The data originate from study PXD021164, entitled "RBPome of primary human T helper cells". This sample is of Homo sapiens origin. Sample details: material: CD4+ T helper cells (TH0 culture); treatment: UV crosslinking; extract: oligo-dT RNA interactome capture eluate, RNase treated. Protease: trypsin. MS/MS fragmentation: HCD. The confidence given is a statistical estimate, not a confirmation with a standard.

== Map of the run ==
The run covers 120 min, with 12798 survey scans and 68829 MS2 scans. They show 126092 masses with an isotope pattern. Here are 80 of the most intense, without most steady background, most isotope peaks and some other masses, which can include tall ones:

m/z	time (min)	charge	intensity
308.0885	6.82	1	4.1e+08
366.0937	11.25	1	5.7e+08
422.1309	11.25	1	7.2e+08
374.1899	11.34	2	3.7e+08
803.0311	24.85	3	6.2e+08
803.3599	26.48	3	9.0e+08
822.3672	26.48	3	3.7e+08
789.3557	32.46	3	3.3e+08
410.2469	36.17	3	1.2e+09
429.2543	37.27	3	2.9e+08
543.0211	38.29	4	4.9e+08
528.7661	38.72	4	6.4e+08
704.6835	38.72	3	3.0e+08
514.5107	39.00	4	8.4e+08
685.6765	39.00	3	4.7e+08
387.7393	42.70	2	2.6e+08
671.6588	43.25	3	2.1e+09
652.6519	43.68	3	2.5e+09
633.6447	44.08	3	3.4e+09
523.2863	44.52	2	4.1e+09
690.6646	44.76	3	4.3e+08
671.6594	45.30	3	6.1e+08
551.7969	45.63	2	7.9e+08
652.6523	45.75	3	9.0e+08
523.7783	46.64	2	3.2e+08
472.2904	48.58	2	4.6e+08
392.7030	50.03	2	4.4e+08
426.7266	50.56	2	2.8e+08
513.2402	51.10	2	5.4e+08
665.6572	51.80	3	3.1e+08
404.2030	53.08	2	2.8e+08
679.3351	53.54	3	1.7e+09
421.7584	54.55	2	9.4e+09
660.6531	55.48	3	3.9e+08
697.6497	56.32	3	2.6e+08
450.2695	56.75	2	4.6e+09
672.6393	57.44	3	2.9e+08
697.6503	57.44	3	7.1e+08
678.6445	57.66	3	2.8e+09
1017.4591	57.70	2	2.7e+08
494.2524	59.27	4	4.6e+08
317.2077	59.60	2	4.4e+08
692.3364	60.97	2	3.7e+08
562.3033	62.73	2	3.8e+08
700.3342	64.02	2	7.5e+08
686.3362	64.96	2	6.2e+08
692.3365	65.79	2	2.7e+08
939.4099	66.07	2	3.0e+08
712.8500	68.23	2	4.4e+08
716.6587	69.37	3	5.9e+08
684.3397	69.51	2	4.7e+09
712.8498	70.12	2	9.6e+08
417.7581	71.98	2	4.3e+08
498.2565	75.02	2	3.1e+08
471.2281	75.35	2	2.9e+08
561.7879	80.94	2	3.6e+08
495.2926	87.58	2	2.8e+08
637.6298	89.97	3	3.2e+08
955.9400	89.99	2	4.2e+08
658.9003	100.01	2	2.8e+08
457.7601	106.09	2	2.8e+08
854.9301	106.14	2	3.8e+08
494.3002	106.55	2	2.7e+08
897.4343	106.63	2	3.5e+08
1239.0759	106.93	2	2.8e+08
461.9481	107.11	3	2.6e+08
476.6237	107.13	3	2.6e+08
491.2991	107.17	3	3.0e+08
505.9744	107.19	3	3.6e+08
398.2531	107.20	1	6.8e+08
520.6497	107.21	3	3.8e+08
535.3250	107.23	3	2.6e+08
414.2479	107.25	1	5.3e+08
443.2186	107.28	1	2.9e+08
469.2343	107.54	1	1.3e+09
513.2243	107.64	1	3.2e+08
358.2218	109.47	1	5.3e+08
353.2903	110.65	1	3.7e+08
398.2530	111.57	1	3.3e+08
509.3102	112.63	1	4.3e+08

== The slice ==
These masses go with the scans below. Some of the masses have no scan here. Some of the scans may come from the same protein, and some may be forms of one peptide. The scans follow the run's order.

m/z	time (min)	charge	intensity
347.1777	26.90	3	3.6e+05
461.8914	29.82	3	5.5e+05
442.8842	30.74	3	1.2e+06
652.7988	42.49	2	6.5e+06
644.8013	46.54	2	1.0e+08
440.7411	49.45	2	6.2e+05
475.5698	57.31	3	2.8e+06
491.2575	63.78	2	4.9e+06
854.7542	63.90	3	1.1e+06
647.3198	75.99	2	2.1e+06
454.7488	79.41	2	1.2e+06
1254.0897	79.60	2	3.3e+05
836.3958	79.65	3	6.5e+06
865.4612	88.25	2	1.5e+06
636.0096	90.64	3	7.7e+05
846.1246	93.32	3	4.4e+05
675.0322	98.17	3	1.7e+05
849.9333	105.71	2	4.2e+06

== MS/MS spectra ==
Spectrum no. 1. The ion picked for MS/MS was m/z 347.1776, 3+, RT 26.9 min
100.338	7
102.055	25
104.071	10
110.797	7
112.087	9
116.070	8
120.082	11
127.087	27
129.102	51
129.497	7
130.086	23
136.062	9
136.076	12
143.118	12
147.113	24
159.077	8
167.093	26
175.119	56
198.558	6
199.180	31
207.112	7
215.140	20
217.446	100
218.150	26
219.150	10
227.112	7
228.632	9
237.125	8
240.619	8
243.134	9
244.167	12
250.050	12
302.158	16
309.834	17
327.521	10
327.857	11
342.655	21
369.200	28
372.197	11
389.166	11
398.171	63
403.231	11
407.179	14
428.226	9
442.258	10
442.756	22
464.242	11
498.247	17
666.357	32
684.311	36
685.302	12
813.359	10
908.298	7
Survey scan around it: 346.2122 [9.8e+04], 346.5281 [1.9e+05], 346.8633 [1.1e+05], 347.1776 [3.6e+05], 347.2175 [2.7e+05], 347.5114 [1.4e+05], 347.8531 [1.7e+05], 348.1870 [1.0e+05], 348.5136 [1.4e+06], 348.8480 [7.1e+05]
Suggested sequence: LLEGEEH[Carbamidomethyl]R (confidence 75%)
From: Keratin, type II cuticular Hb5 (KRT85, P78386) (or a close relative), a common contaminant, if the peptide is right
Peaks accounted for:
100.338	7	unassigned
102.055	25	E immonium
104.071	10	unassigned
110.797	7	unassigned
112.087	9	R-NH3 immonium
116.070	8	unassigned
120.082	11	unassigned
127.087	27	unassigned
129.102	51	unassigned
129.497	7	unassigned
130.086	23	unassigned
136.062	9	unassigned
136.076	12	unassigned
143.118	12	unassigned
147.113	24	unassigned
159.077	8	unassigned
167.093	26	unassigned
175.119	56	y1
198.558	6	unassigned
199.180	31	a2
207.112	7	unassigned
215.140	20	unassigned
217.446	100	unassigned
218.150	26	unassigned
219.150	10	unassigned
227.112	7	unassigned
228.632	9	unassigned
237.125	8	unassigned
240.619	8	y3-H2O(2+)
243.134	9	unassigned
244.167	12	unassigned
250.050	12	unassigned
302.158	16	unassigned
309.834	17	unassigned
327.521	10	unassigned
327.857	11	unassigned
342.655	21	y5(2+)
369.200	28	y2
372.197	11	unassigned
389.166	11	unassigned
398.171	63	y6-H2O(2+)
403.231	11	unassigned
407.179	14	y6(2+)
428.226	9	unassigned
442.258	10	unassigned
442.756	22	unassigned
464.242	11	unassigned
498.247	17	y3
666.357	32	unassigned
684.311	36	y5
685.302	12	unassigned
813.359	10	y6
908.298	7	unassigned

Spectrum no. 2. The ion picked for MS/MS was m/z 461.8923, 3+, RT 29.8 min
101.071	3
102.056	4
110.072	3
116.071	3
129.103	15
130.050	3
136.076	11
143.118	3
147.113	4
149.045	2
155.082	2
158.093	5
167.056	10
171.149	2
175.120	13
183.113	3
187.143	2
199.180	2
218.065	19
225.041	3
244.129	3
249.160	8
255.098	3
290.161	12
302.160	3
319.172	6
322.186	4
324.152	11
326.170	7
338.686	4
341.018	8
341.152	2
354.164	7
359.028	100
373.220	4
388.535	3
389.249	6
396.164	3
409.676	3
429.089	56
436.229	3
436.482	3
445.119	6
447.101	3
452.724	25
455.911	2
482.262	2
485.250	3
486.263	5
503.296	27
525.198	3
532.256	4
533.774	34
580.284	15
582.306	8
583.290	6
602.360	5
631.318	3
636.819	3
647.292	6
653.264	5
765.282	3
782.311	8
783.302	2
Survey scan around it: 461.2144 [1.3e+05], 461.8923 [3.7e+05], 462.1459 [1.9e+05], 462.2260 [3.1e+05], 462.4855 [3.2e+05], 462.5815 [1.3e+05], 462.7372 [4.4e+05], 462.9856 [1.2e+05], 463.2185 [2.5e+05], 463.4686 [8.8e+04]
Suggested sequence: SNH[Carbamidomethyl]EQEVNTLR (confidence 45%); [Carbamidomethyl]-SNHEQEVNTLR (confidence 25%)
From: Keratin, type I cuticular Ha1 (KRT31, Q15323) (or a close relative), a common contaminant, if the peptide is right
Peaks accounted for, taking the likeliest candidate:
101.071	3	Q immonium
102.056	4	E immonium
110.072	3	H immonium
116.071	3	unassigned
129.103	15	unassigned
130.050	3	unassigned
136.076	11	unassigned
143.118	3	unassigned
147.113	4	unassigned
149.045	2	unassigned
155.082	2	unassigned
158.093	5	y1-NH3
167.056	10	unassigned
171.149	2	unassigned
175.120	13	y1
183.113	3	unassigned
187.143	2	unassigned
199.180	2	unassigned
218.065	19	unassigned
225.041	3	unassigned
244.129	3	unassigned
249.160	8	unassigned
255.098	3	unassigned
290.161	12	unassigned
302.160	3	unassigned
319.172	6	unassigned
322.186	4	unassigned
324.152	11	unassigned
326.170	7	unassigned
338.686	4	unassigned
341.018	8	unassigned
341.152	2	unassigned
354.164	7	unassigned
359.028	100	unassigned
373.220	4	unassigned
388.535	3	unassigned
389.249	6	y3
396.164	3	b3
409.676	3	unassigned
429.089	56	unassigned
436.229	3	unassigned
436.482	3	unassigned
445.119	6	unassigned
447.101	3	unassigned
452.724	25	unassigned
455.911	2	unassigned
482.262	2	unassigned
485.250	3	unassigned
486.263	5	y4-NH3
503.296	27	y4
525.198	3	b4
532.256	4	unassigned
533.774	34	unassigned
580.284	15	unassigned
582.306	8	unassigned
583.290	6	y9-NH3(2+)
602.360	5	y5
631.318	3	unassigned
636.819	3	unassigned
647.292	6	unassigned
653.264	5	b5
765.282	3	b6-NH3
782.311	8	b6
783.302	2	unassigned

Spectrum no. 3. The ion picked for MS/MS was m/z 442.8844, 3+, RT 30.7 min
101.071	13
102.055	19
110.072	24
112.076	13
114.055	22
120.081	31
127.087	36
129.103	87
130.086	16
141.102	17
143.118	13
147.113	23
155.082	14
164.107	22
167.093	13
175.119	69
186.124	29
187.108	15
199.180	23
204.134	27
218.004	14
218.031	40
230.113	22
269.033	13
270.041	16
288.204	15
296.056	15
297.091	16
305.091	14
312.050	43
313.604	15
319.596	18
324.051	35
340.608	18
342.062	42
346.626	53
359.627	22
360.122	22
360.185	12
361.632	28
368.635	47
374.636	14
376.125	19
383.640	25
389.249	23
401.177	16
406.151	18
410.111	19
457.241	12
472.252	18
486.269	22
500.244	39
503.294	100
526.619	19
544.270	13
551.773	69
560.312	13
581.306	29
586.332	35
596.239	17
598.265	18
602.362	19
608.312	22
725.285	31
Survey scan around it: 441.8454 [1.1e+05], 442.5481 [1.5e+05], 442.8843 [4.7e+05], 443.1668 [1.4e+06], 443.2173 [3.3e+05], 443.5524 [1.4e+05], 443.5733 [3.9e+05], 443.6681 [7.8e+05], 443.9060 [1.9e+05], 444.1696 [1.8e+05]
Suggested sequence: SNHEQEVNTLR (confidence 99%)
From: Keratin, type I cuticular Ha1 (KRT31, Q15323) (or a close relative), a common contaminant
Peaks accounted for:
101.071	13	Q immonium
102.055	19	E immonium
110.072	24	H immonium
112.076	13	unassigned
114.055	22	unassigned
120.081	31	unassigned
127.087	36	unassigned
129.103	87	unassigned
130.086	16	unassigned
141.102	17	unassigned
143.118	13	unassigned
147.113	23	unassigned
155.082	14	unassigned
164.107	22	unassigned
167.093	13	unassigned
175.119	69	y1
186.124	29	y3-H2O(2+)
187.108	15	unassigned
199.180	23	unassigned
204.134	27	unassigned
218.004	14	unassigned
218.031	40	unassigned
230.113	22	unassigned
269.033	13	unassigned
270.041	16	unassigned
288.204	15	y2
296.056	15	unassigned
297.091	16	unassigned
305.091	14	unassigned
312.050	43	unassigned
313.604	15	unassigned
319.596	18	unassigned
324.051	35	unassigned
340.608	18	unassigned
342.062	42	unassigned
346.626	53	unassigned
359.627	22	unassigned
360.122	22	unassigned
360.185	12	unassigned
361.632	28	unassigned
368.635	47	unassigned
374.636	14	unassigned
376.125	19	unassigned
383.640	25	unassigned
389.249	23	y3
401.177	16	unassigned
406.151	18	unassigned
410.111	19	unassigned
457.241	12	unassigned
472.252	18	unassigned
486.269	22	y4-NH3
500.244	39	unassigned
503.294	100	y4
526.619	19	unassigned
544.270	13	unassigned
551.773	69	unassigned
560.312	13	unassigned
581.306	29	unassigned
586.332	35	unassigned
596.239	17	b5
598.265	18	unassigned
602.362	19	y5
608.312	22	unassigned
725.285	31	b6

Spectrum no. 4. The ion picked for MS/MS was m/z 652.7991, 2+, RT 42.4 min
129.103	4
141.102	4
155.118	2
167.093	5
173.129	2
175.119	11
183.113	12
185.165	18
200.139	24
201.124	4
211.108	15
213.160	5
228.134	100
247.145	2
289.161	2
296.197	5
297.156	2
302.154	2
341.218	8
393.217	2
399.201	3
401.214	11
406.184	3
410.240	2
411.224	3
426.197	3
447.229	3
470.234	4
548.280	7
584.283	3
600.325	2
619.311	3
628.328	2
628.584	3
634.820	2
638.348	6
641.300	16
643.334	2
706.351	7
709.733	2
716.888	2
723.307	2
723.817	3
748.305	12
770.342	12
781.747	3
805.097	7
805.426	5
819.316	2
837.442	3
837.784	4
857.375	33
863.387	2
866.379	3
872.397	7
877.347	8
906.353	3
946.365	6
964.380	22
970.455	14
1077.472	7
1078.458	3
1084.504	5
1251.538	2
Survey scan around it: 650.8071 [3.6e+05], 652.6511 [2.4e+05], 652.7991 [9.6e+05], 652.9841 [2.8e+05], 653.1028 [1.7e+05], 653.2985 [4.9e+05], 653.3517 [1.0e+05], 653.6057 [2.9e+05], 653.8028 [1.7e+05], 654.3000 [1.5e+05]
Suggested sequence: INISEGNC[Carbamidomethyl]P[Oxidation]ER (confidence 40%)
From: Poly(rC)-binding protein 1 (PCBP1, Q15365) (or a close relative), if the peptide is right
Peaks accounted for:
129.103	4	unassigned
141.102	4	unassigned
155.118	2	unassigned
167.093	5	unassigned
173.129	2	internal IS-CO
175.119	11	y1
183.113	12	internal IS-H2O
185.165	18	unassigned
200.139	24	a2
201.124	4	internal IS
211.108	15	b2-NH3
213.160	5	unassigned
228.134	100	b2
247.145	2	unassigned
289.161	2	unassigned
296.197	5	unassigned
297.156	2	unassigned
302.154	2	unassigned
341.218	8	b3
393.217	2	unassigned
399.201	3	y3-H2O
401.214	11	unassigned
406.184	3	unassigned
410.240	2	b4-H2O
411.224	3	b4-NH3
426.197	3	unassigned
447.229	3	unassigned
470.234	4	unassigned
548.280	7	unassigned
584.283	3	unassigned
600.325	2	unassigned
619.311	3	unassigned
628.328	2	unassigned
628.584	3	unassigned
634.820	2	unassigned
638.348	6	unassigned
641.300	16	unassigned
643.334	2	unassigned
706.351	7	unassigned
709.733	2	unassigned
716.888	2	unassigned
723.307	2	unassigned
723.817	3	unassigned
748.305	12	y6
770.342	12	unassigned
781.747	3	unassigned
805.097	7	unassigned
805.426	5	unassigned
819.316	2	unassigned
837.442	3	unassigned
837.784	4	unassigned
857.375	33	unassigned
863.387	2	unassigned
866.379	3	unassigned
872.397	7	unassigned
877.347	8	y7
906.353	3	unassigned
946.365	6	y8-H2O
964.380	22	y8
970.455	14	unassigned
1077.472	7	y9
1078.458	3	unassigned
1084.504	5	unassigned
1251.538	2	unassigned

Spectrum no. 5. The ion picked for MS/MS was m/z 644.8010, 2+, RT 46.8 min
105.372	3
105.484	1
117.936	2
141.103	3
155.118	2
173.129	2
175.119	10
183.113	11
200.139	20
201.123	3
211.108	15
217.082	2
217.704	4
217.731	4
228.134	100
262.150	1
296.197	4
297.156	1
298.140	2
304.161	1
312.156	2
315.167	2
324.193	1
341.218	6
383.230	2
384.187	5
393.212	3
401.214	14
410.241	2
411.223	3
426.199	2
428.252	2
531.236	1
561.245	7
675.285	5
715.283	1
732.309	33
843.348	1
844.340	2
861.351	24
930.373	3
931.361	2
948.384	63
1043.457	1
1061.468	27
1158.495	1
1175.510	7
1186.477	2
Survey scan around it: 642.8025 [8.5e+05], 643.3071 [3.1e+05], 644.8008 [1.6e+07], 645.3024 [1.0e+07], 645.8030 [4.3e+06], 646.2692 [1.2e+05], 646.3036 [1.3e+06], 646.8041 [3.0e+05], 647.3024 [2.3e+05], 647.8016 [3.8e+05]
Suggested sequence: INISEGNC[Carbamidomethyl]PER (confidence 99%)
From: Poly(rC)-binding protein 1 (PCBP1, Q15365) (or a close relative)
Peaks accounted for:
105.372	3	unassigned
105.484	1	unassigned
117.936	2	unassigned
141.103	3	unassigned
155.118	2	unassigned
173.129	2	internal IS-CO
175.119	10	y1
183.113	11	internal IS-H2O
200.139	20	a2
201.123	3	internal IS
211.108	15	b2-NH3
217.082	2	internal SE
217.704	4	unassigned
217.731	4	unassigned
228.134	100	b2
262.150	1	unassigned
296.197	4	unassigned
297.156	1	internal NIS-H2O
298.140	2	unassigned
304.161	1	y2
312.156	2	unassigned
315.167	2	internal NIS
324.193	1	b3-NH3
341.218	6	b3
383.230	2	unassigned
384.187	5	y3-NH3
393.212	3	unassigned
401.214	14	y3
410.241	2	b4-H2O
411.223	3	b4-NH3
426.199	2	unassigned
428.252	2	b4
531.236	1	y9(2+)
561.245	7	y4
675.285	5	y5
715.283	1	y6-NH3
732.309	33	y6
843.348	1	y7-H2O
844.340	2	unassigned
861.351	24	y7
930.373	3	y8-H2O
931.361	2	y8-NH3
948.384	63	y8
1043.457	1	y9-H2O
1061.468	27	y9
1158.495	1	unassigned
1175.510	7	y10
1186.477	2	unassigned

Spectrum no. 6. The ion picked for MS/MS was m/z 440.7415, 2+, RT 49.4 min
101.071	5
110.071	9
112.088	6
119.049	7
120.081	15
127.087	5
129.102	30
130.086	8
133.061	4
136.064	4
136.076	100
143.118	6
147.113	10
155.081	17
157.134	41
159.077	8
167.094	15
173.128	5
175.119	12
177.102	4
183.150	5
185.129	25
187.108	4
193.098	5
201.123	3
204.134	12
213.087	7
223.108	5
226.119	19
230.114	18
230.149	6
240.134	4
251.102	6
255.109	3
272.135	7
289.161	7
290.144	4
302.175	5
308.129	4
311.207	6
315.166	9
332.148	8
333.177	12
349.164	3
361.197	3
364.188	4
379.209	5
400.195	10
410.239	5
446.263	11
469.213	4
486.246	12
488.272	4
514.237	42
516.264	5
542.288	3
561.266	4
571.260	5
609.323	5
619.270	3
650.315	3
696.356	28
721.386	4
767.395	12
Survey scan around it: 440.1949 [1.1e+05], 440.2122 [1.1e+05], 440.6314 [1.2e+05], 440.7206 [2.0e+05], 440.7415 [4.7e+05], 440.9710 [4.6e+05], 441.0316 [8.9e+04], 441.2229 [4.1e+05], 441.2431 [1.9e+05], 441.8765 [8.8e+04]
Suggested sequence: LASYLE[Carbamidomethyl]K (confidence 75%)
From: Keratin, type I cuticular Ha1 (KRT31, Q15323) (or a close relative), a common contaminant, if the peptide is right
Peaks accounted for:
101.071	5	unassigned
110.071	9	unassigned
112.088	6	unassigned
119.049	7	unassigned
120.081	15	unassigned
127.087	5	unassigned
129.102	30	y1-H2O
130.086	8	y1-NH3
133.061	4	unassigned
136.064	4	unassigned
136.076	100	Y immonium
143.118	6	unassigned
147.113	10	y1
155.081	17	unassigned
157.134	41	a2
159.077	8	unassigned
167.094	15	unassigned
173.128	5	unassigned
175.119	12	unassigned
177.102	4	unassigned
183.150	5	unassigned
185.129	25	b2
187.108	4	unassigned
193.098	5	unassigned
201.123	3	unassigned
204.134	12	unassigned
213.087	7	unassigned
223.108	5	unassigned
226.119	19	unassigned
230.114	18	unassigned
230.149	6	unassigned
240.134	4	unassigned
251.102	6	unassigned
255.109	3	unassigned
272.135	7	unassigned
289.161	7	unassigned
290.144	4	unassigned
302.175	5	unassigned
308.129	4	unassigned
311.207	6	unassigned
315.166	9	y2-H2O
332.148	8	unassigned
333.177	12	y2
349.164	3	unassigned
361.197	3	unassigned
364.188	4	internal SYL
379.209	5	unassigned
400.195	10	unassigned
410.239	5	unassigned
446.263	11	y3
469.213	4	unassigned
486.246	12	unassigned
488.272	4	unassigned
514.237	42	unassigned
516.264	5	unassigned
542.288	3	unassigned
561.266	4	unassigned
571.260	5	unassigned
609.323	5	y4
619.270	3	unassigned
650.315	3	unassigned
696.356	28	y5
721.386	4	unassigned
767.395	12	y6

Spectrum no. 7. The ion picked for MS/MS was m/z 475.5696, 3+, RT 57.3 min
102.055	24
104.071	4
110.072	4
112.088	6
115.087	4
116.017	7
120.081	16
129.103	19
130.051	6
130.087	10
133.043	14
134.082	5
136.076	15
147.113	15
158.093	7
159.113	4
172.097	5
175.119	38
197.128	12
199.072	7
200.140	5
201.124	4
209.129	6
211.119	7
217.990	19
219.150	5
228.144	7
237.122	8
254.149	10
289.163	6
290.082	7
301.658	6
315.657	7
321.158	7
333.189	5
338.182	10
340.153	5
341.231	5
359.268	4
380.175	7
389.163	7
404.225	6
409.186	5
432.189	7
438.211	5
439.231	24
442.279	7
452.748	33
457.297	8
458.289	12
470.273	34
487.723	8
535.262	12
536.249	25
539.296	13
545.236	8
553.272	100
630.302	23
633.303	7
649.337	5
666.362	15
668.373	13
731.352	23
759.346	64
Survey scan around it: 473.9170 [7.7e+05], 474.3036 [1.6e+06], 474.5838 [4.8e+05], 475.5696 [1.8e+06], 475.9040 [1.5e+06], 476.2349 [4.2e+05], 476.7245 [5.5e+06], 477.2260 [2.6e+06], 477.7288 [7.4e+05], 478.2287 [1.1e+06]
Suggested sequence: ARLEC[Carbamidomethyl]EINTYR (confidence 99%)
From: Keratin, type I cuticular Ha1 (KRT31, Q15323) (or a close relative), a common contaminant
Peaks accounted for:
102.055	24	E immonium
104.071	4	unassigned
110.072	4	unassigned
112.088	6	R-NH3 immonium
115.087	4	unassigned
116.017	7	unassigned
120.081	16	unassigned
129.103	19	unassigned
130.051	6	unassigned
130.087	10	unassigned
133.043	14	C(cam) immonium
134.082	5	unassigned
136.076	15	Y immonium
147.113	15	unassigned
158.093	7	y1-NH3
159.113	4	unassigned
172.097	5	unassigned
175.119	38	y1
197.128	12	unassigned
199.072	7	unassigned
200.140	5	unassigned
201.124	4	unassigned
209.129	6	unassigned
211.119	7	b2-NH3
217.990	19	unassigned
219.150	5	unassigned
228.144	7	b2
237.122	8	unassigned
254.149	10	unassigned
289.163	6	unassigned
290.082	7	internal EC[Carbamidomethyl]
301.658	6	unassigned
315.657	7	b5(2+)
321.158	7	y2-NH3
333.189	5	unassigned
338.182	10	y2
340.153	5	unassigned
341.231	5	b3
359.268	4	unassigned
380.175	7	b6(2+)
389.163	7	unassigned
404.225	6	unassigned
409.186	5	unassigned
432.189	7	unassigned
438.211	5	unassigned
439.231	24	y3
442.279	7	a4
452.748	33	unassigned
457.297	8	unassigned
458.289	12	unassigned
470.273	34	b4
487.723	8	unassigned
535.262	12	y4-H2O
536.249	25	y4-NH3
539.296	13	unassigned
545.236	8	unassigned
553.272	100	y4
630.302	23	b5
633.303	7	unassigned
649.337	5	y5-NH3
666.362	15	y5
668.373	13	unassigned
731.352	23	a6
759.346	64	b6

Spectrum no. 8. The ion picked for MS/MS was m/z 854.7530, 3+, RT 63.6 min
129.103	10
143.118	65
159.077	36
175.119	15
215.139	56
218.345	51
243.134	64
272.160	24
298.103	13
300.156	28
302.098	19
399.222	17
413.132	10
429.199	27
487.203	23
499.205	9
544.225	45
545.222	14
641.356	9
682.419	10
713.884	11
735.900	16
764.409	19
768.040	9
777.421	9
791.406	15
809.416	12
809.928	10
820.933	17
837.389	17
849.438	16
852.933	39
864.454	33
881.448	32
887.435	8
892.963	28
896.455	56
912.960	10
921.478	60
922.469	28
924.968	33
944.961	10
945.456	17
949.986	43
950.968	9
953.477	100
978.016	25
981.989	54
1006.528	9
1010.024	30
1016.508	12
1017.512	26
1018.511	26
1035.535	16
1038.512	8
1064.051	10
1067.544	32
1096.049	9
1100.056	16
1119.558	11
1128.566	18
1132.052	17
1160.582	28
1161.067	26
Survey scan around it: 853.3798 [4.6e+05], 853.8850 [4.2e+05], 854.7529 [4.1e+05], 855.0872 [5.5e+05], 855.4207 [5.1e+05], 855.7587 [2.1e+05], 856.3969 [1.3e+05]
Suggested sequence: LE[Carbamidomethyl]EDINSSM[Oxidation]TNSTAASRPPVTLR (confidence 15%); [Carbamidomethyl]-LEEDINSSM[Oxidation]TNSTAASRPPVTLR (confidence 15%); LEE[Carbamidomethyl]DINSSM[Oxidation]TNSTAASRPPVTLR (confidence 10%)
From: Poly(rC)-binding protein 1 (PCBP1, Q15365), if the peptide is right
Peaks accounted for, taking the likeliest candidate:
129.103	10	unassigned
143.118	65	unassigned
159.077	36	unassigned
175.119	15	y1
215.139	56	unassigned
218.345	51	unassigned
243.134	64	unassigned
272.160	24	a2
298.103	13	unassigned
300.156	28	b2
302.098	19	unassigned
399.222	17	unassigned
413.132	10	unassigned
429.199	27	b3
487.203	23	unassigned
499.205	9	unassigned
544.225	45	b4
545.222	14	unassigned
641.356	9	unassigned
682.419	10	y6
713.884	11	unassigned
735.900	16	y14(2+)
764.409	19	unassigned
768.040	9	unassigned
777.421	9	y15-CH4SO(2+)
791.406	15	unassigned
809.416	12	y15(2+)
809.928	10	unassigned
820.933	17	unassigned
837.389	17	unassigned
849.438	16	unassigned
852.933	39	y16(2+)
864.454	33	y17-CH4SO(2+)
881.448	32	unassigned
887.435	8	unassigned
892.963	28	unassigned
896.455	56	y17(2+)
912.960	10	unassigned
921.478	60	y18-CH4SO(2+)
922.469	28	unassigned
924.968	33	unassigned
944.961	10	y18-NH3(2+)
945.456	17	y18-NH3(2+) iso1
949.986	43	unassigned
950.968	9	unassigned
953.477	100	y18(2+)
978.016	25	y19-CH4SO(2+)
981.989	54	unassigned
1006.528	9	unassigned
1010.024	30	y19(2+)
1016.508	12	unassigned
1017.512	26	unassigned
1018.511	26	unassigned
1035.535	16	y20-CH4SO(2+)
1038.512	8	unassigned
1064.051	10	unassigned
1067.544	32	y20(2+)
1096.049	9	unassigned
1100.056	16	y21-CH4SO(2+)
1119.558	11	unassigned
1128.566	18	unassigned
1132.052	17	y21(2+)
1160.582	28	unassigned
1161.067	26	unassigned

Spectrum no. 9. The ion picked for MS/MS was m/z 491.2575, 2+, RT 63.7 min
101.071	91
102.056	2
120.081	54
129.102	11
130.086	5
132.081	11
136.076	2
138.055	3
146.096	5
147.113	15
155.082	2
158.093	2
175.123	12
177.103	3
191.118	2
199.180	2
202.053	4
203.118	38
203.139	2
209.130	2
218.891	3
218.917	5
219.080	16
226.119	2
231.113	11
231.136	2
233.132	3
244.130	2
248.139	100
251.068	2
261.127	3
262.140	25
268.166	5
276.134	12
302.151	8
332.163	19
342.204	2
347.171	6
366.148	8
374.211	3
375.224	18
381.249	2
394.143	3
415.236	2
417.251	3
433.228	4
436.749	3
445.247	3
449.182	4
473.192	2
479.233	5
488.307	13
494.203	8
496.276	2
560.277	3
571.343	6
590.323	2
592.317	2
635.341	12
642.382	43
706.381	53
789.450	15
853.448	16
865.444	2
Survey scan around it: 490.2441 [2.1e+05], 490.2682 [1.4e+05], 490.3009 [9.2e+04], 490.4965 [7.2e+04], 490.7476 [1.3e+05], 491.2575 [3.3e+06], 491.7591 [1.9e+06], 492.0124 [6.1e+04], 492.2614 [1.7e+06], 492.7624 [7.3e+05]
Suggested sequence: [Carbamidomethyl]-AFAM[Oxidation]IIDK (confidence 90%)
From: Poly(rC)-binding protein 1 (PCBP1, Q15365) (or a close relative)
Peaks accounted for:
101.071	91	a1
102.056	2	unassigned
120.081	54	F immonium
129.102	11	y1-H2O
130.086	5	y1-NH3
132.081	11	unassigned
136.076	2	unassigned
138.055	3	unassigned
146.096	5	unassigned
147.113	15	y1
155.082	2	unassigned
158.093	2	unassigned
175.123	12	unassigned
177.103	3	unassigned
191.118	2	unassigned
199.180	2	unassigned
202.053	4	unassigned
203.118	38	unassigned
203.139	2	unassigned
209.130	2	unassigned
218.891	3	unassigned
218.917	5	unassigned
219.080	16	internal AM[Oxidation]
226.119	2	unassigned
231.113	11	unassigned
231.136	2	unassigned
233.132	3	internal M[Oxidation]I-CO
244.130	2	y2-H2O
248.139	100	a2
251.068	2	unassigned
261.127	3	internal M[Oxidation]I
262.140	25	y2
268.166	5	unassigned
276.134	12	b2
302.151	8	unassigned
332.163	19	internal AM[Oxidation]I
342.204	2	internal IID
347.171	6	b3
366.148	8	internal FAM[Oxidation]
374.211	3	internal M[Oxidation]II
375.224	18	y3
381.249	2	unassigned
394.143	3	unassigned
415.236	2	unassigned
417.251	3	unassigned
433.228	4	unassigned
436.749	3	unassigned
445.247	3	internal AM[Oxidation]II
449.182	4	unassigned
473.192	2	unassigned
479.233	5	internal FAM[Oxidation]I
488.307	13	y4
494.203	8	b4
496.276	2	unassigned
560.277	3	unassigned
571.343	6	y5-CH4SO
590.323	2	unassigned
592.317	2	unassigned
635.341	12	y5
642.382	43	y6-CH4SO
706.381	53	y6
789.450	15	y7-CH4SO
853.448	16	y7
865.444	2	unassigned

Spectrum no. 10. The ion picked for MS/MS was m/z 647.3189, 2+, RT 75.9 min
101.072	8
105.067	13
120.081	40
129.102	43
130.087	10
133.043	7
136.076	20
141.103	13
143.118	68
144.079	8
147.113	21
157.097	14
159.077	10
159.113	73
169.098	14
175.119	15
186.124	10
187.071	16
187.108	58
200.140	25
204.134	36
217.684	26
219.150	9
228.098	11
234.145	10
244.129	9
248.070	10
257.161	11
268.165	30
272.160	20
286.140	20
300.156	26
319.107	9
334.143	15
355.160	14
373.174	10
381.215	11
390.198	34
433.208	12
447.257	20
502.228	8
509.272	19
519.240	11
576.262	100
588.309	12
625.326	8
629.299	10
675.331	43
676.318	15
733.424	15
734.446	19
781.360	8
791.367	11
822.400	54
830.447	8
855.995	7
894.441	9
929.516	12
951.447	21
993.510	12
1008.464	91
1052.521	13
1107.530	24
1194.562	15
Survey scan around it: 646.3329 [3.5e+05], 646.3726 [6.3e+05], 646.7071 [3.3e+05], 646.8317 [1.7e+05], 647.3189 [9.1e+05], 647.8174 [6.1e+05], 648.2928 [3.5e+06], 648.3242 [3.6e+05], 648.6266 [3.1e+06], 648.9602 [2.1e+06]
Suggested sequence: VSVGEFVGEGEGK (confidence 99%)
From: Double-stranded RNA-binding protein Staufen homolog 1 (STAU1, O95793)
Peaks accounted for:
101.072	8	unassigned
105.067	13	unassigned
120.081	40	F immonium
129.102	43	y1-H2O
130.087	10	y1-NH3
133.043	7	unassigned
136.076	20	unassigned
141.103	13	unassigned
143.118	68	unassigned
144.079	8	unassigned
147.113	21	y1
157.097	14	internal VG
159.077	10	internal GE-CO
159.113	73	a2
169.098	14	b2-H2O
175.119	15	unassigned
186.124	10	y2-H2O
187.071	16	internal GE
187.108	58	b2
200.140	25	unassigned
204.134	36	y2
217.684	26	unassigned
219.150	9	unassigned
228.098	11	unassigned
234.145	10	unassigned
244.129	9	internal SVG
248.070	10	unassigned
257.161	11	unassigned
268.165	30	b3-H2O
272.160	20	unassigned
286.140	20	internal VGE
300.156	26	unassigned
319.107	9	unassigned
334.143	15	unassigned
355.160	14	unassigned
373.174	10	y4-NH3
381.215	11	unassigned
390.198	34	y4
433.208	12	internal VGEF
447.257	20	unassigned
502.228	8	unassigned
509.272	19	unassigned
519.240	11	y5
576.262	100	y6
588.309	12	unassigned
625.326	8	unassigned
629.299	10	unassigned
675.331	43	y7
676.318	15	unassigned
733.424	15	unassigned
734.446	19	unassigned
781.360	8	unassigned
791.367	11	unassigned
822.400	54	y8
830.447	8	unassigned
855.995	7	unassigned
894.441	9	unassigned
929.516	12	unassigned
951.447	21	y9
993.510	12	unassigned
1008.464	91	y10
1052.521	13	unassigned
1107.530	24	y11
1194.562	15	y12

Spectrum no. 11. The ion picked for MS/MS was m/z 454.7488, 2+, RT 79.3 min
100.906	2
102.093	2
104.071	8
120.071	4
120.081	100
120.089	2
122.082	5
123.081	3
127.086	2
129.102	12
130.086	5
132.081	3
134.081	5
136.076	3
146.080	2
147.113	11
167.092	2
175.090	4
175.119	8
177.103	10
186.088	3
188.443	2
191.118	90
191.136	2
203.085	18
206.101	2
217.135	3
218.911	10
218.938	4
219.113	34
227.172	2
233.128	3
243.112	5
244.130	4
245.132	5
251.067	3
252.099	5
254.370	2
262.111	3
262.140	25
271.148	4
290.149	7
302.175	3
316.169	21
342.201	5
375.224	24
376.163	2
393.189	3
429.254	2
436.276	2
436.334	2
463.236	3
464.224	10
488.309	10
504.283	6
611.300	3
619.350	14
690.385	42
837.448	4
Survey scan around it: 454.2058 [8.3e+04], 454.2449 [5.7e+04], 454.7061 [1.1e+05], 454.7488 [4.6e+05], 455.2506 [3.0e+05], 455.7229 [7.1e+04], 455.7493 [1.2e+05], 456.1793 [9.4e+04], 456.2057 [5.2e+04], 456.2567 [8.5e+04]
Compared with scan 9, this peptide measures about 73.02 Da lighter. The peaks in common include scan 9's y1, y2, y3 and y4.
Suggested sequence: AFAMIIDK (confidence 99%)
From: Poly(rC)-binding protein 1 (PCBP1, Q15365) (or a close relative)
Peaks accounted for:
100.906	2	unassigned
102.093	2	unassigned
104.071	8	unassigned
120.071	4	unassigned
120.081	100	F immonium
120.089	2	unassigned
122.082	5	unassigned
123.081	3	unassigned
127.086	2	unassigned
129.102	12	y1-H2O
130.086	5	y1-NH3
132.081	3	unassigned
134.081	5	unassigned
136.076	3	unassigned
146.080	2	unassigned
147.113	11	y1
167.092	2	unassigned
175.090	4	internal AM-CO
175.119	8	unassigned
177.103	10	unassigned
186.088	3	unassigned
188.443	2	unassigned
191.118	90	a2
191.136	2	unassigned
203.085	18	internal AM
206.101	2	unassigned
217.135	3	internal MI-CO
218.911	10	unassigned
218.938	4	unassigned
219.113	34	b2
227.172	2	unassigned
233.128	3	unassigned
243.112	5	unassigned
244.130	4	y2-H2O
245.132	5	internal MI
251.067	3	unassigned
252.099	5	unassigned
254.370	2	unassigned
262.111	3	unassigned
262.140	25	y2
271.148	4	unassigned
290.149	7	b3
302.175	3	unassigned
316.169	21	internal AMI
342.201	5	internal IID
375.224	24	y3
376.163	2	unassigned
393.189	3	unassigned
429.254	2	internal AMII
436.276	2	unassigned
436.334	2	unassigned
463.236	3	internal FAMI
464.224	10	unassigned
488.309	10	y4
504.283	6	unassigned
611.300	3	unassigned
619.350	14	y5
690.385	42	y6
837.448	4	y7

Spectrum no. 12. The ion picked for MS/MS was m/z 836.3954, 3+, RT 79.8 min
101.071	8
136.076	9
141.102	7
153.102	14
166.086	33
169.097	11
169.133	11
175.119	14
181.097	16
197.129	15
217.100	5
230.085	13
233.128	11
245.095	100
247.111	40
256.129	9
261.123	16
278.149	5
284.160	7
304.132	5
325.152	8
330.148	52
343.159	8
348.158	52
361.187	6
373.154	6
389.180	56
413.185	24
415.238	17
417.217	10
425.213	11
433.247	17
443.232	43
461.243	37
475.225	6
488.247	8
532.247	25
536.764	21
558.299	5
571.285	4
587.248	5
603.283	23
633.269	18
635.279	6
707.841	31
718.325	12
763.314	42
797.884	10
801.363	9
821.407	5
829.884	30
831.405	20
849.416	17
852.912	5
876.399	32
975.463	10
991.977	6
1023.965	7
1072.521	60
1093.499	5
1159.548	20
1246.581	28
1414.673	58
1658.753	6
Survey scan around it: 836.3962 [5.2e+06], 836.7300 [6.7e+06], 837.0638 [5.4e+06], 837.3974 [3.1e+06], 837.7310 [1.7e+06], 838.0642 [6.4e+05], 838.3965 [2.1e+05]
Suggested sequence: VM[Oxidation]TIPYQPM[Oxidation]PASSPVIC[Carbamidomethyl]AGGQDR (confidence 99%)
From: Poly(rC)-binding protein 1 (PCBP1, Q15365)
Peaks accounted for:
101.071	8	Q immonium
136.076	9	Y immonium
141.102	7	internal PA-CO
153.102	14	unassigned
166.086	33	unassigned
169.097	11	internal PA
169.133	11	internal PV-CO
175.119	14	y1
181.097	16	unassigned
197.129	15	internal PV
217.100	5	internal PM[Oxidation]-CO
230.085	13	unassigned
233.128	11	internal PY-CO
245.095	100	internal PM[Oxidation]
247.111	40	b2
256.129	9	internal PAS
261.123	16	internal PY
278.149	5	unassigned
284.160	7	b3-CH4SO
304.132	5	unassigned
325.152	8	unassigned
330.148	52	b3-H2O
343.159	8	internal PASS
348.158	52	b3
361.187	6	unassigned
373.154	6	y7-H2O(2+)
389.180	56	internal PYQ
413.185	24	internal PM[Oxidation]PA
415.238	17	unassigned
417.217	10	unassigned
425.213	11	unassigned
433.247	17	a4
443.232	43	b4-H2O
461.243	37	b4
475.225	6	y4
488.247	8	unassigned
532.247	25	y5
536.764	21	y10(2+)
558.299	5	b5
571.285	4	unassigned
587.248	5	internal PM[Oxidation]PASS
603.283	23	y6
633.269	18	internal PYQPM[Oxidation]
635.279	6	unassigned
707.841	31	y14(2+)
718.325	12	unassigned
763.314	42	y7
797.884	10	y16-CH4SO(2+)
801.363	9	unassigned
821.407	5	unassigned
829.884	30	y16(2+)
831.405	20	b7-H2O
849.416	17	b7
852.912	5	unassigned
876.399	32	y8
975.463	10	y9
991.977	6	y19-CH4SO(2+)
1023.965	7	y19(2+)
1072.521	60	y10
1093.499	5	b9
1159.548	20	y11
1246.581	28	y12
1414.673	58	y14
1658.753	6	y16

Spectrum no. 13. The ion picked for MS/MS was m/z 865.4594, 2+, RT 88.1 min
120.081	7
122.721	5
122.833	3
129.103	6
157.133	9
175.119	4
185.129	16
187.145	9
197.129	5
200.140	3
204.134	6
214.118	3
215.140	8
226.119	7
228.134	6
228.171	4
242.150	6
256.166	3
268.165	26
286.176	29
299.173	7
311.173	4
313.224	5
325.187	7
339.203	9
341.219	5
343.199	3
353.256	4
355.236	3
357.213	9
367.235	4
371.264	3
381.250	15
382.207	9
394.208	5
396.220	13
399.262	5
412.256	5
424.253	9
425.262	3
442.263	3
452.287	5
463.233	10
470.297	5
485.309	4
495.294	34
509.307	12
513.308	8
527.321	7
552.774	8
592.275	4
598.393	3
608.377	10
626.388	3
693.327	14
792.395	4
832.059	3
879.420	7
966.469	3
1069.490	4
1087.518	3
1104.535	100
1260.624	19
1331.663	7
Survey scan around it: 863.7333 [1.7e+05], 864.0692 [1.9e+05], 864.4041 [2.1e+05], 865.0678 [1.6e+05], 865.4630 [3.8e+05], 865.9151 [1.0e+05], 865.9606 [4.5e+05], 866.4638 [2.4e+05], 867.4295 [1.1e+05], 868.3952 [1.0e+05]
Suggested sequence: none found

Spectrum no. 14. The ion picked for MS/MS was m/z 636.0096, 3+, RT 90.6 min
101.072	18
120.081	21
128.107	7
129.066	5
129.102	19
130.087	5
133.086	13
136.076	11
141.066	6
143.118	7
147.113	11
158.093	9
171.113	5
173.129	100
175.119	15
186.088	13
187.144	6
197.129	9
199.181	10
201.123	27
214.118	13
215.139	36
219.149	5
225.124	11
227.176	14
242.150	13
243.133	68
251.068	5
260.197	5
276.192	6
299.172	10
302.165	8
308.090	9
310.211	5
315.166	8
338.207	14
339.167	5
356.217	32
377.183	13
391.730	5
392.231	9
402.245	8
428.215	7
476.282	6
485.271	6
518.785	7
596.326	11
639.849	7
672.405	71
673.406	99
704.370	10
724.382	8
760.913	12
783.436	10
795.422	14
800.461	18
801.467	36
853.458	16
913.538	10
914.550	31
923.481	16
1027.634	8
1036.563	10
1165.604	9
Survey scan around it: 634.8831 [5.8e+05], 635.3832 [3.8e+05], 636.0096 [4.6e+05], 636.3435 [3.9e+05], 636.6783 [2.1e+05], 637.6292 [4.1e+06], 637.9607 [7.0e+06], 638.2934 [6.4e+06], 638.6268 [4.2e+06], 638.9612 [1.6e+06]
Suggested sequence: TVNALEIELQAQH[Carbamidomethyl]NLR (confidence 90%)
From: Keratin, type I cuticular Ha1 (KRT31, Q15323) (or a close relative), a common contaminant
Peaks accounted for:
101.072	18	Q immonium
120.081	21	unassigned
128.107	7	unassigned
129.066	5	unassigned
129.102	19	unassigned
130.087	5	unassigned
133.086	13	unassigned
136.076	11	unassigned
141.066	6	unassigned
143.118	7	unassigned
147.113	11	unassigned
158.093	9	y1-NH3
171.113	5	unassigned
173.129	100	a2
175.119	15	y1
186.088	13	unassigned
187.144	6	unassigned
197.129	9	unassigned
199.181	10	unassigned
201.123	27	b2
214.118	13	unassigned
215.139	36	unassigned
219.149	5	unassigned
225.124	11	unassigned
227.176	14	unassigned
242.150	13	unassigned
243.133	68	unassigned
251.068	5	unassigned
260.197	5	unassigned
276.192	6	unassigned
299.172	10	internal NAL
302.165	8	unassigned
308.090	9	unassigned
310.211	5	unassigned
315.166	8	b3
338.207	14	internal LEI-H2O
339.167	5	unassigned
356.217	32	internal LEI
377.183	13	unassigned
391.730	5	unassigned
392.231	9	unassigned
402.245	8	y3
428.215	7	internal NALE
476.282	6	unassigned
485.271	6	unassigned
518.785	7	y8(2+)
596.326	11	y4
639.849	7	y10(2+)
672.405	71	unassigned
673.406	99	unassigned
704.370	10	y11(2+)
724.382	8	y5
760.913	12	y12(2+)
783.436	10	unassigned
795.422	14	y6
800.461	18	unassigned
801.467	36	unassigned
853.458	16	y14(2+)
913.538	10	unassigned
914.550	31	unassigned
923.481	16	y7
1027.634	8	unassigned
1036.563	10	y8
1165.604	9	y9

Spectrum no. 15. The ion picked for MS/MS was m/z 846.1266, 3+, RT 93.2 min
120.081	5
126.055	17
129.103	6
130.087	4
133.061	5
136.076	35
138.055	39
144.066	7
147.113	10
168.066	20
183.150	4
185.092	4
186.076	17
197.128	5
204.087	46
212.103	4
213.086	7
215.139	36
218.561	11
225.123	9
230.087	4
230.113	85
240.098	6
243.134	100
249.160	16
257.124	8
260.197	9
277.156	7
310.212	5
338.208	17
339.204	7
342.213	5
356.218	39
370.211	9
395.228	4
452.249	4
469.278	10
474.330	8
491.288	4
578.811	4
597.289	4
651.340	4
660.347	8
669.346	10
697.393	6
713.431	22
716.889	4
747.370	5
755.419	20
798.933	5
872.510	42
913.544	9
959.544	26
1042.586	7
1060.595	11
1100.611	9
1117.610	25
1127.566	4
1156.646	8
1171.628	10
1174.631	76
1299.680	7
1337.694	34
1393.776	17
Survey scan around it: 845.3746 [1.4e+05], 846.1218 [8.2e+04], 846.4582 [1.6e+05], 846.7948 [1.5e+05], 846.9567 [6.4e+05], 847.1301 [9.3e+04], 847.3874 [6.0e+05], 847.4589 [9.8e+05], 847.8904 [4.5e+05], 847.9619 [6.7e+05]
Suggested sequence: TVTAMIARELLYGGTSPTAETILK (confidence 90%)
From: Double-stranded RNA-binding protein Staufen homolog 1 (STAU1, O95793)
Peaks accounted for:
120.081	5	unassigned
126.055	17	unassigned
129.103	6	y1-H2O
130.087	4	y1-NH3
133.061	5	unassigned
136.076	35	Y immonium
138.055	39	unassigned
144.066	7	unassigned
147.113	10	y1
168.066	20	unassigned
183.150	4	unassigned
185.092	4	unassigned
186.076	17	unassigned
197.128	5	unassigned
204.087	46	unassigned
212.103	4	unassigned
213.086	7	unassigned
215.139	36	unassigned
218.561	11	unassigned
225.123	9	unassigned
230.087	4	unassigned
230.113	85	unassigned
240.098	6	unassigned
243.134	100	unassigned
249.160	16	unassigned
257.124	8	unassigned
260.197	9	y2
277.156	7	unassigned
310.212	5	unassigned
338.208	17	internal ELL-H2O
339.204	7	unassigned
342.213	5	unassigned
356.218	39	internal ELL
370.211	9	unassigned
395.228	4	unassigned
452.249	4	unassigned
469.278	10	unassigned
474.330	8	y4
491.288	4	unassigned
578.811	4	y12-H2O(2+)
597.289	4	unassigned
651.340	4	unassigned
660.347	8	y13-H2O(2+)
669.346	10	y13(2+)
697.393	6	unassigned
713.431	22	unassigned
716.889	4	y14-H2O(2+)
747.370	5	unassigned
755.419	20	unassigned
798.933	5	unassigned
872.510	42	y8
913.544	9	unassigned
959.544	26	y9
1042.586	7	y10-H2O
1060.595	11	y10
1100.611	9	unassigned
1117.610	25	y11
1127.566	4	unassigned
1156.646	8	unassigned
1171.628	10	unassigned
1174.631	76	y12
1299.680	7	unassigned
1337.694	34	y13
1393.776	17	unassigned

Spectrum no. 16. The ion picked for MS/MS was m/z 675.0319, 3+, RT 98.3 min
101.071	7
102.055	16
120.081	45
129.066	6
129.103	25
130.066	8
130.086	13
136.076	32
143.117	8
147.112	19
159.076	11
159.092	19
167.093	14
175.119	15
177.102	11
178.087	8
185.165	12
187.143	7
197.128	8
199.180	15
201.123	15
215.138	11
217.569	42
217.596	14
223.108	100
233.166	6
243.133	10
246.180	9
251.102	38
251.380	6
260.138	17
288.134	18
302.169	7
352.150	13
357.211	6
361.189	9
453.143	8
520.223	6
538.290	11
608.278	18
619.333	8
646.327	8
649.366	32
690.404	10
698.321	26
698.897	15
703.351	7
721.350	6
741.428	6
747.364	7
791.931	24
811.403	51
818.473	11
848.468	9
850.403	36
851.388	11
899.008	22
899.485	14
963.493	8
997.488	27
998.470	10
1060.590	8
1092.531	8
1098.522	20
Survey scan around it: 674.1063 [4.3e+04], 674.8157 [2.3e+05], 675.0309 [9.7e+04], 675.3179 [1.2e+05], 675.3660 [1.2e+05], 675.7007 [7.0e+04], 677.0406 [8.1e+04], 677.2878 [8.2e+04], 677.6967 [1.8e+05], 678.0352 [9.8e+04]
Suggested sequence: H[Carbamidomethyl]GVQELEIELQSQLSKK (confidence 45%); HGVQE[Carbamidomethyl]LEIELQSQLSKK (confidence 15%); [Carbamidomethyl]-HGVQELEIELQSQLSKK (confidence 10%)
From: Keratin, type I cytoskeletal 9 (KRT9, P35527) (or a close relative), a common contaminant, if the peptide is right
Peaks accounted for, taking the likeliest candidate:
101.071	7	Q immonium
102.055	16	E immonium
120.081	45	unassigned
129.066	6	unassigned
129.103	25	y1-H2O
130.066	8	unassigned
130.086	13	y1-NH3
136.076	32	unassigned
143.117	8	unassigned
147.112	19	y1
159.076	11	unassigned
159.092	19	unassigned
167.093	14	a1
175.119	15	unassigned
177.102	11	unassigned
178.087	8	unassigned
185.165	12	unassigned
187.143	7	unassigned
197.128	8	unassigned
199.180	15	unassigned
201.123	15	unassigned
215.138	11	unassigned
217.569	42	unassigned
217.596	14	unassigned
223.108	100	unassigned
233.166	6	unassigned
243.133	10	unassigned
246.180	9	unassigned
251.102	38	unassigned
251.380	6	unassigned
260.138	17	unassigned
288.134	18	unassigned
302.169	7	unassigned
352.150	13	unassigned
357.211	6	unassigned
361.189	9	b6(2+)
453.143	8	unassigned
520.223	6	unassigned
538.290	11	unassigned
608.278	18	b5
619.333	8	unassigned
646.327	8	unassigned
649.366	32	unassigned
690.404	10	y6
698.321	26	unassigned
698.897	15	unassigned
703.351	7	b6-H2O
721.350	6	b6
741.428	6	unassigned
747.364	7	unassigned
791.931	24	unassigned
811.403	51	unassigned
818.473	11	y7
848.468	9	unassigned
850.403	36	b7
851.388	11	unassigned
899.008	22	unassigned
899.485	14	unassigned
963.493	8	b8
997.488	27	unassigned
998.470	10	unassigned
1060.590	8	y9
1092.531	8	b9
1098.522	20	unassigned

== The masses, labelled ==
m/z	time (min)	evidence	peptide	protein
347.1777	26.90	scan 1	LLEGEEH[Carbamidomethyl]R (uncertain)	KRT85 (or a close relative), a contaminant, if the peptide is right
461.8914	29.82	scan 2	SNH[Carbamidomethyl]EQEVNTLR (only a guess)	KRT31 (or a close relative), a contaminant, if the peptide is right
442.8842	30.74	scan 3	SNHEQEVNTLR	KRT31 (or a close relative), a contaminant
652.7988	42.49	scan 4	INISEGNC[Carbamidomethyl]P[Oxidation]ER (only a guess)	PCBP1 (or a close relative), if the peptide is right
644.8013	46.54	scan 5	INISEGNC[Carbamidomethyl]PER	PCBP1 (or a close relative)
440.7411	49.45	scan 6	LASYLE[Carbamidomethyl]K (uncertain)	KRT31 (or a close relative), a contaminant, if the peptide is right
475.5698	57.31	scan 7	ARLEC[Carbamidomethyl]EINTYR	KRT31 (or a close relative), a contaminant
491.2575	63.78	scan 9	[Carbamidomethyl]-AFAM[Oxidation]IIDK	PCBP1 (or a close relative)
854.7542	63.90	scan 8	LE[Carbamidomethyl]EDINSSM[Oxidation]TNSTAASRPPVTLR (only a guess)	PCBP1, if the peptide is right
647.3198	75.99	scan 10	VSVGEFVGEGEGK	STAU1
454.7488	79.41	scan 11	AFAMIIDK	PCBP1 (or a close relative)
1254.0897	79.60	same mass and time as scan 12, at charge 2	VM[Oxidation]TIPYQPM[Oxidation]PASSPVIC[Carbamidomethyl]AGGQDR	PCBP1
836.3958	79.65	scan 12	VM[Oxidation]TIPYQPM[Oxidation]PASSPVIC[Carbamidomethyl]AGGQDR	PCBP1
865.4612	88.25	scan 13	unknown	-
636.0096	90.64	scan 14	TVNALEIELQAQH[Carbamidomethyl]NLR	KRT31 (or a close relative), a contaminant
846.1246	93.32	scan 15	TVTAMIARELLYGGTSPTAETILK	STAU1
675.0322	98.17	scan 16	H[Carbamidomethyl]GVQELEIELQSQLSKK (only a guess)	KRT9 (or a close relative), a contaminant, if the peptide is right
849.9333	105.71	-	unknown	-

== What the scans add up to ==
- Scans 3, 7 and 14: 3 peptides of Keratin, type I cuticular Ha1 (KRT31, Q15323), a common contaminant. These scans cover residues 192-202, 278-293 and 347-357 of its 416 residues. 2 of the peptides could also come from a close relative. Scans 2 and 6 may belong here too.
- Scans 5, 9, 11 and 12: 3 peptides of Poly(rC)-binding protein 1 (PCBP1, Q15365). These scans cover residues 47-57, 71-78 and 178-200 of its 356 residues. 2 of the peptides could also come from a close relative. Scans 4 and 8 may belong here too.
- Scans 10 and 15: 2 peptides of Double-stranded RNA-binding protein Staufen homolog 1 (STAU1, O95793). These scans cover residues 220-232 and 450-473 of its 577 residues.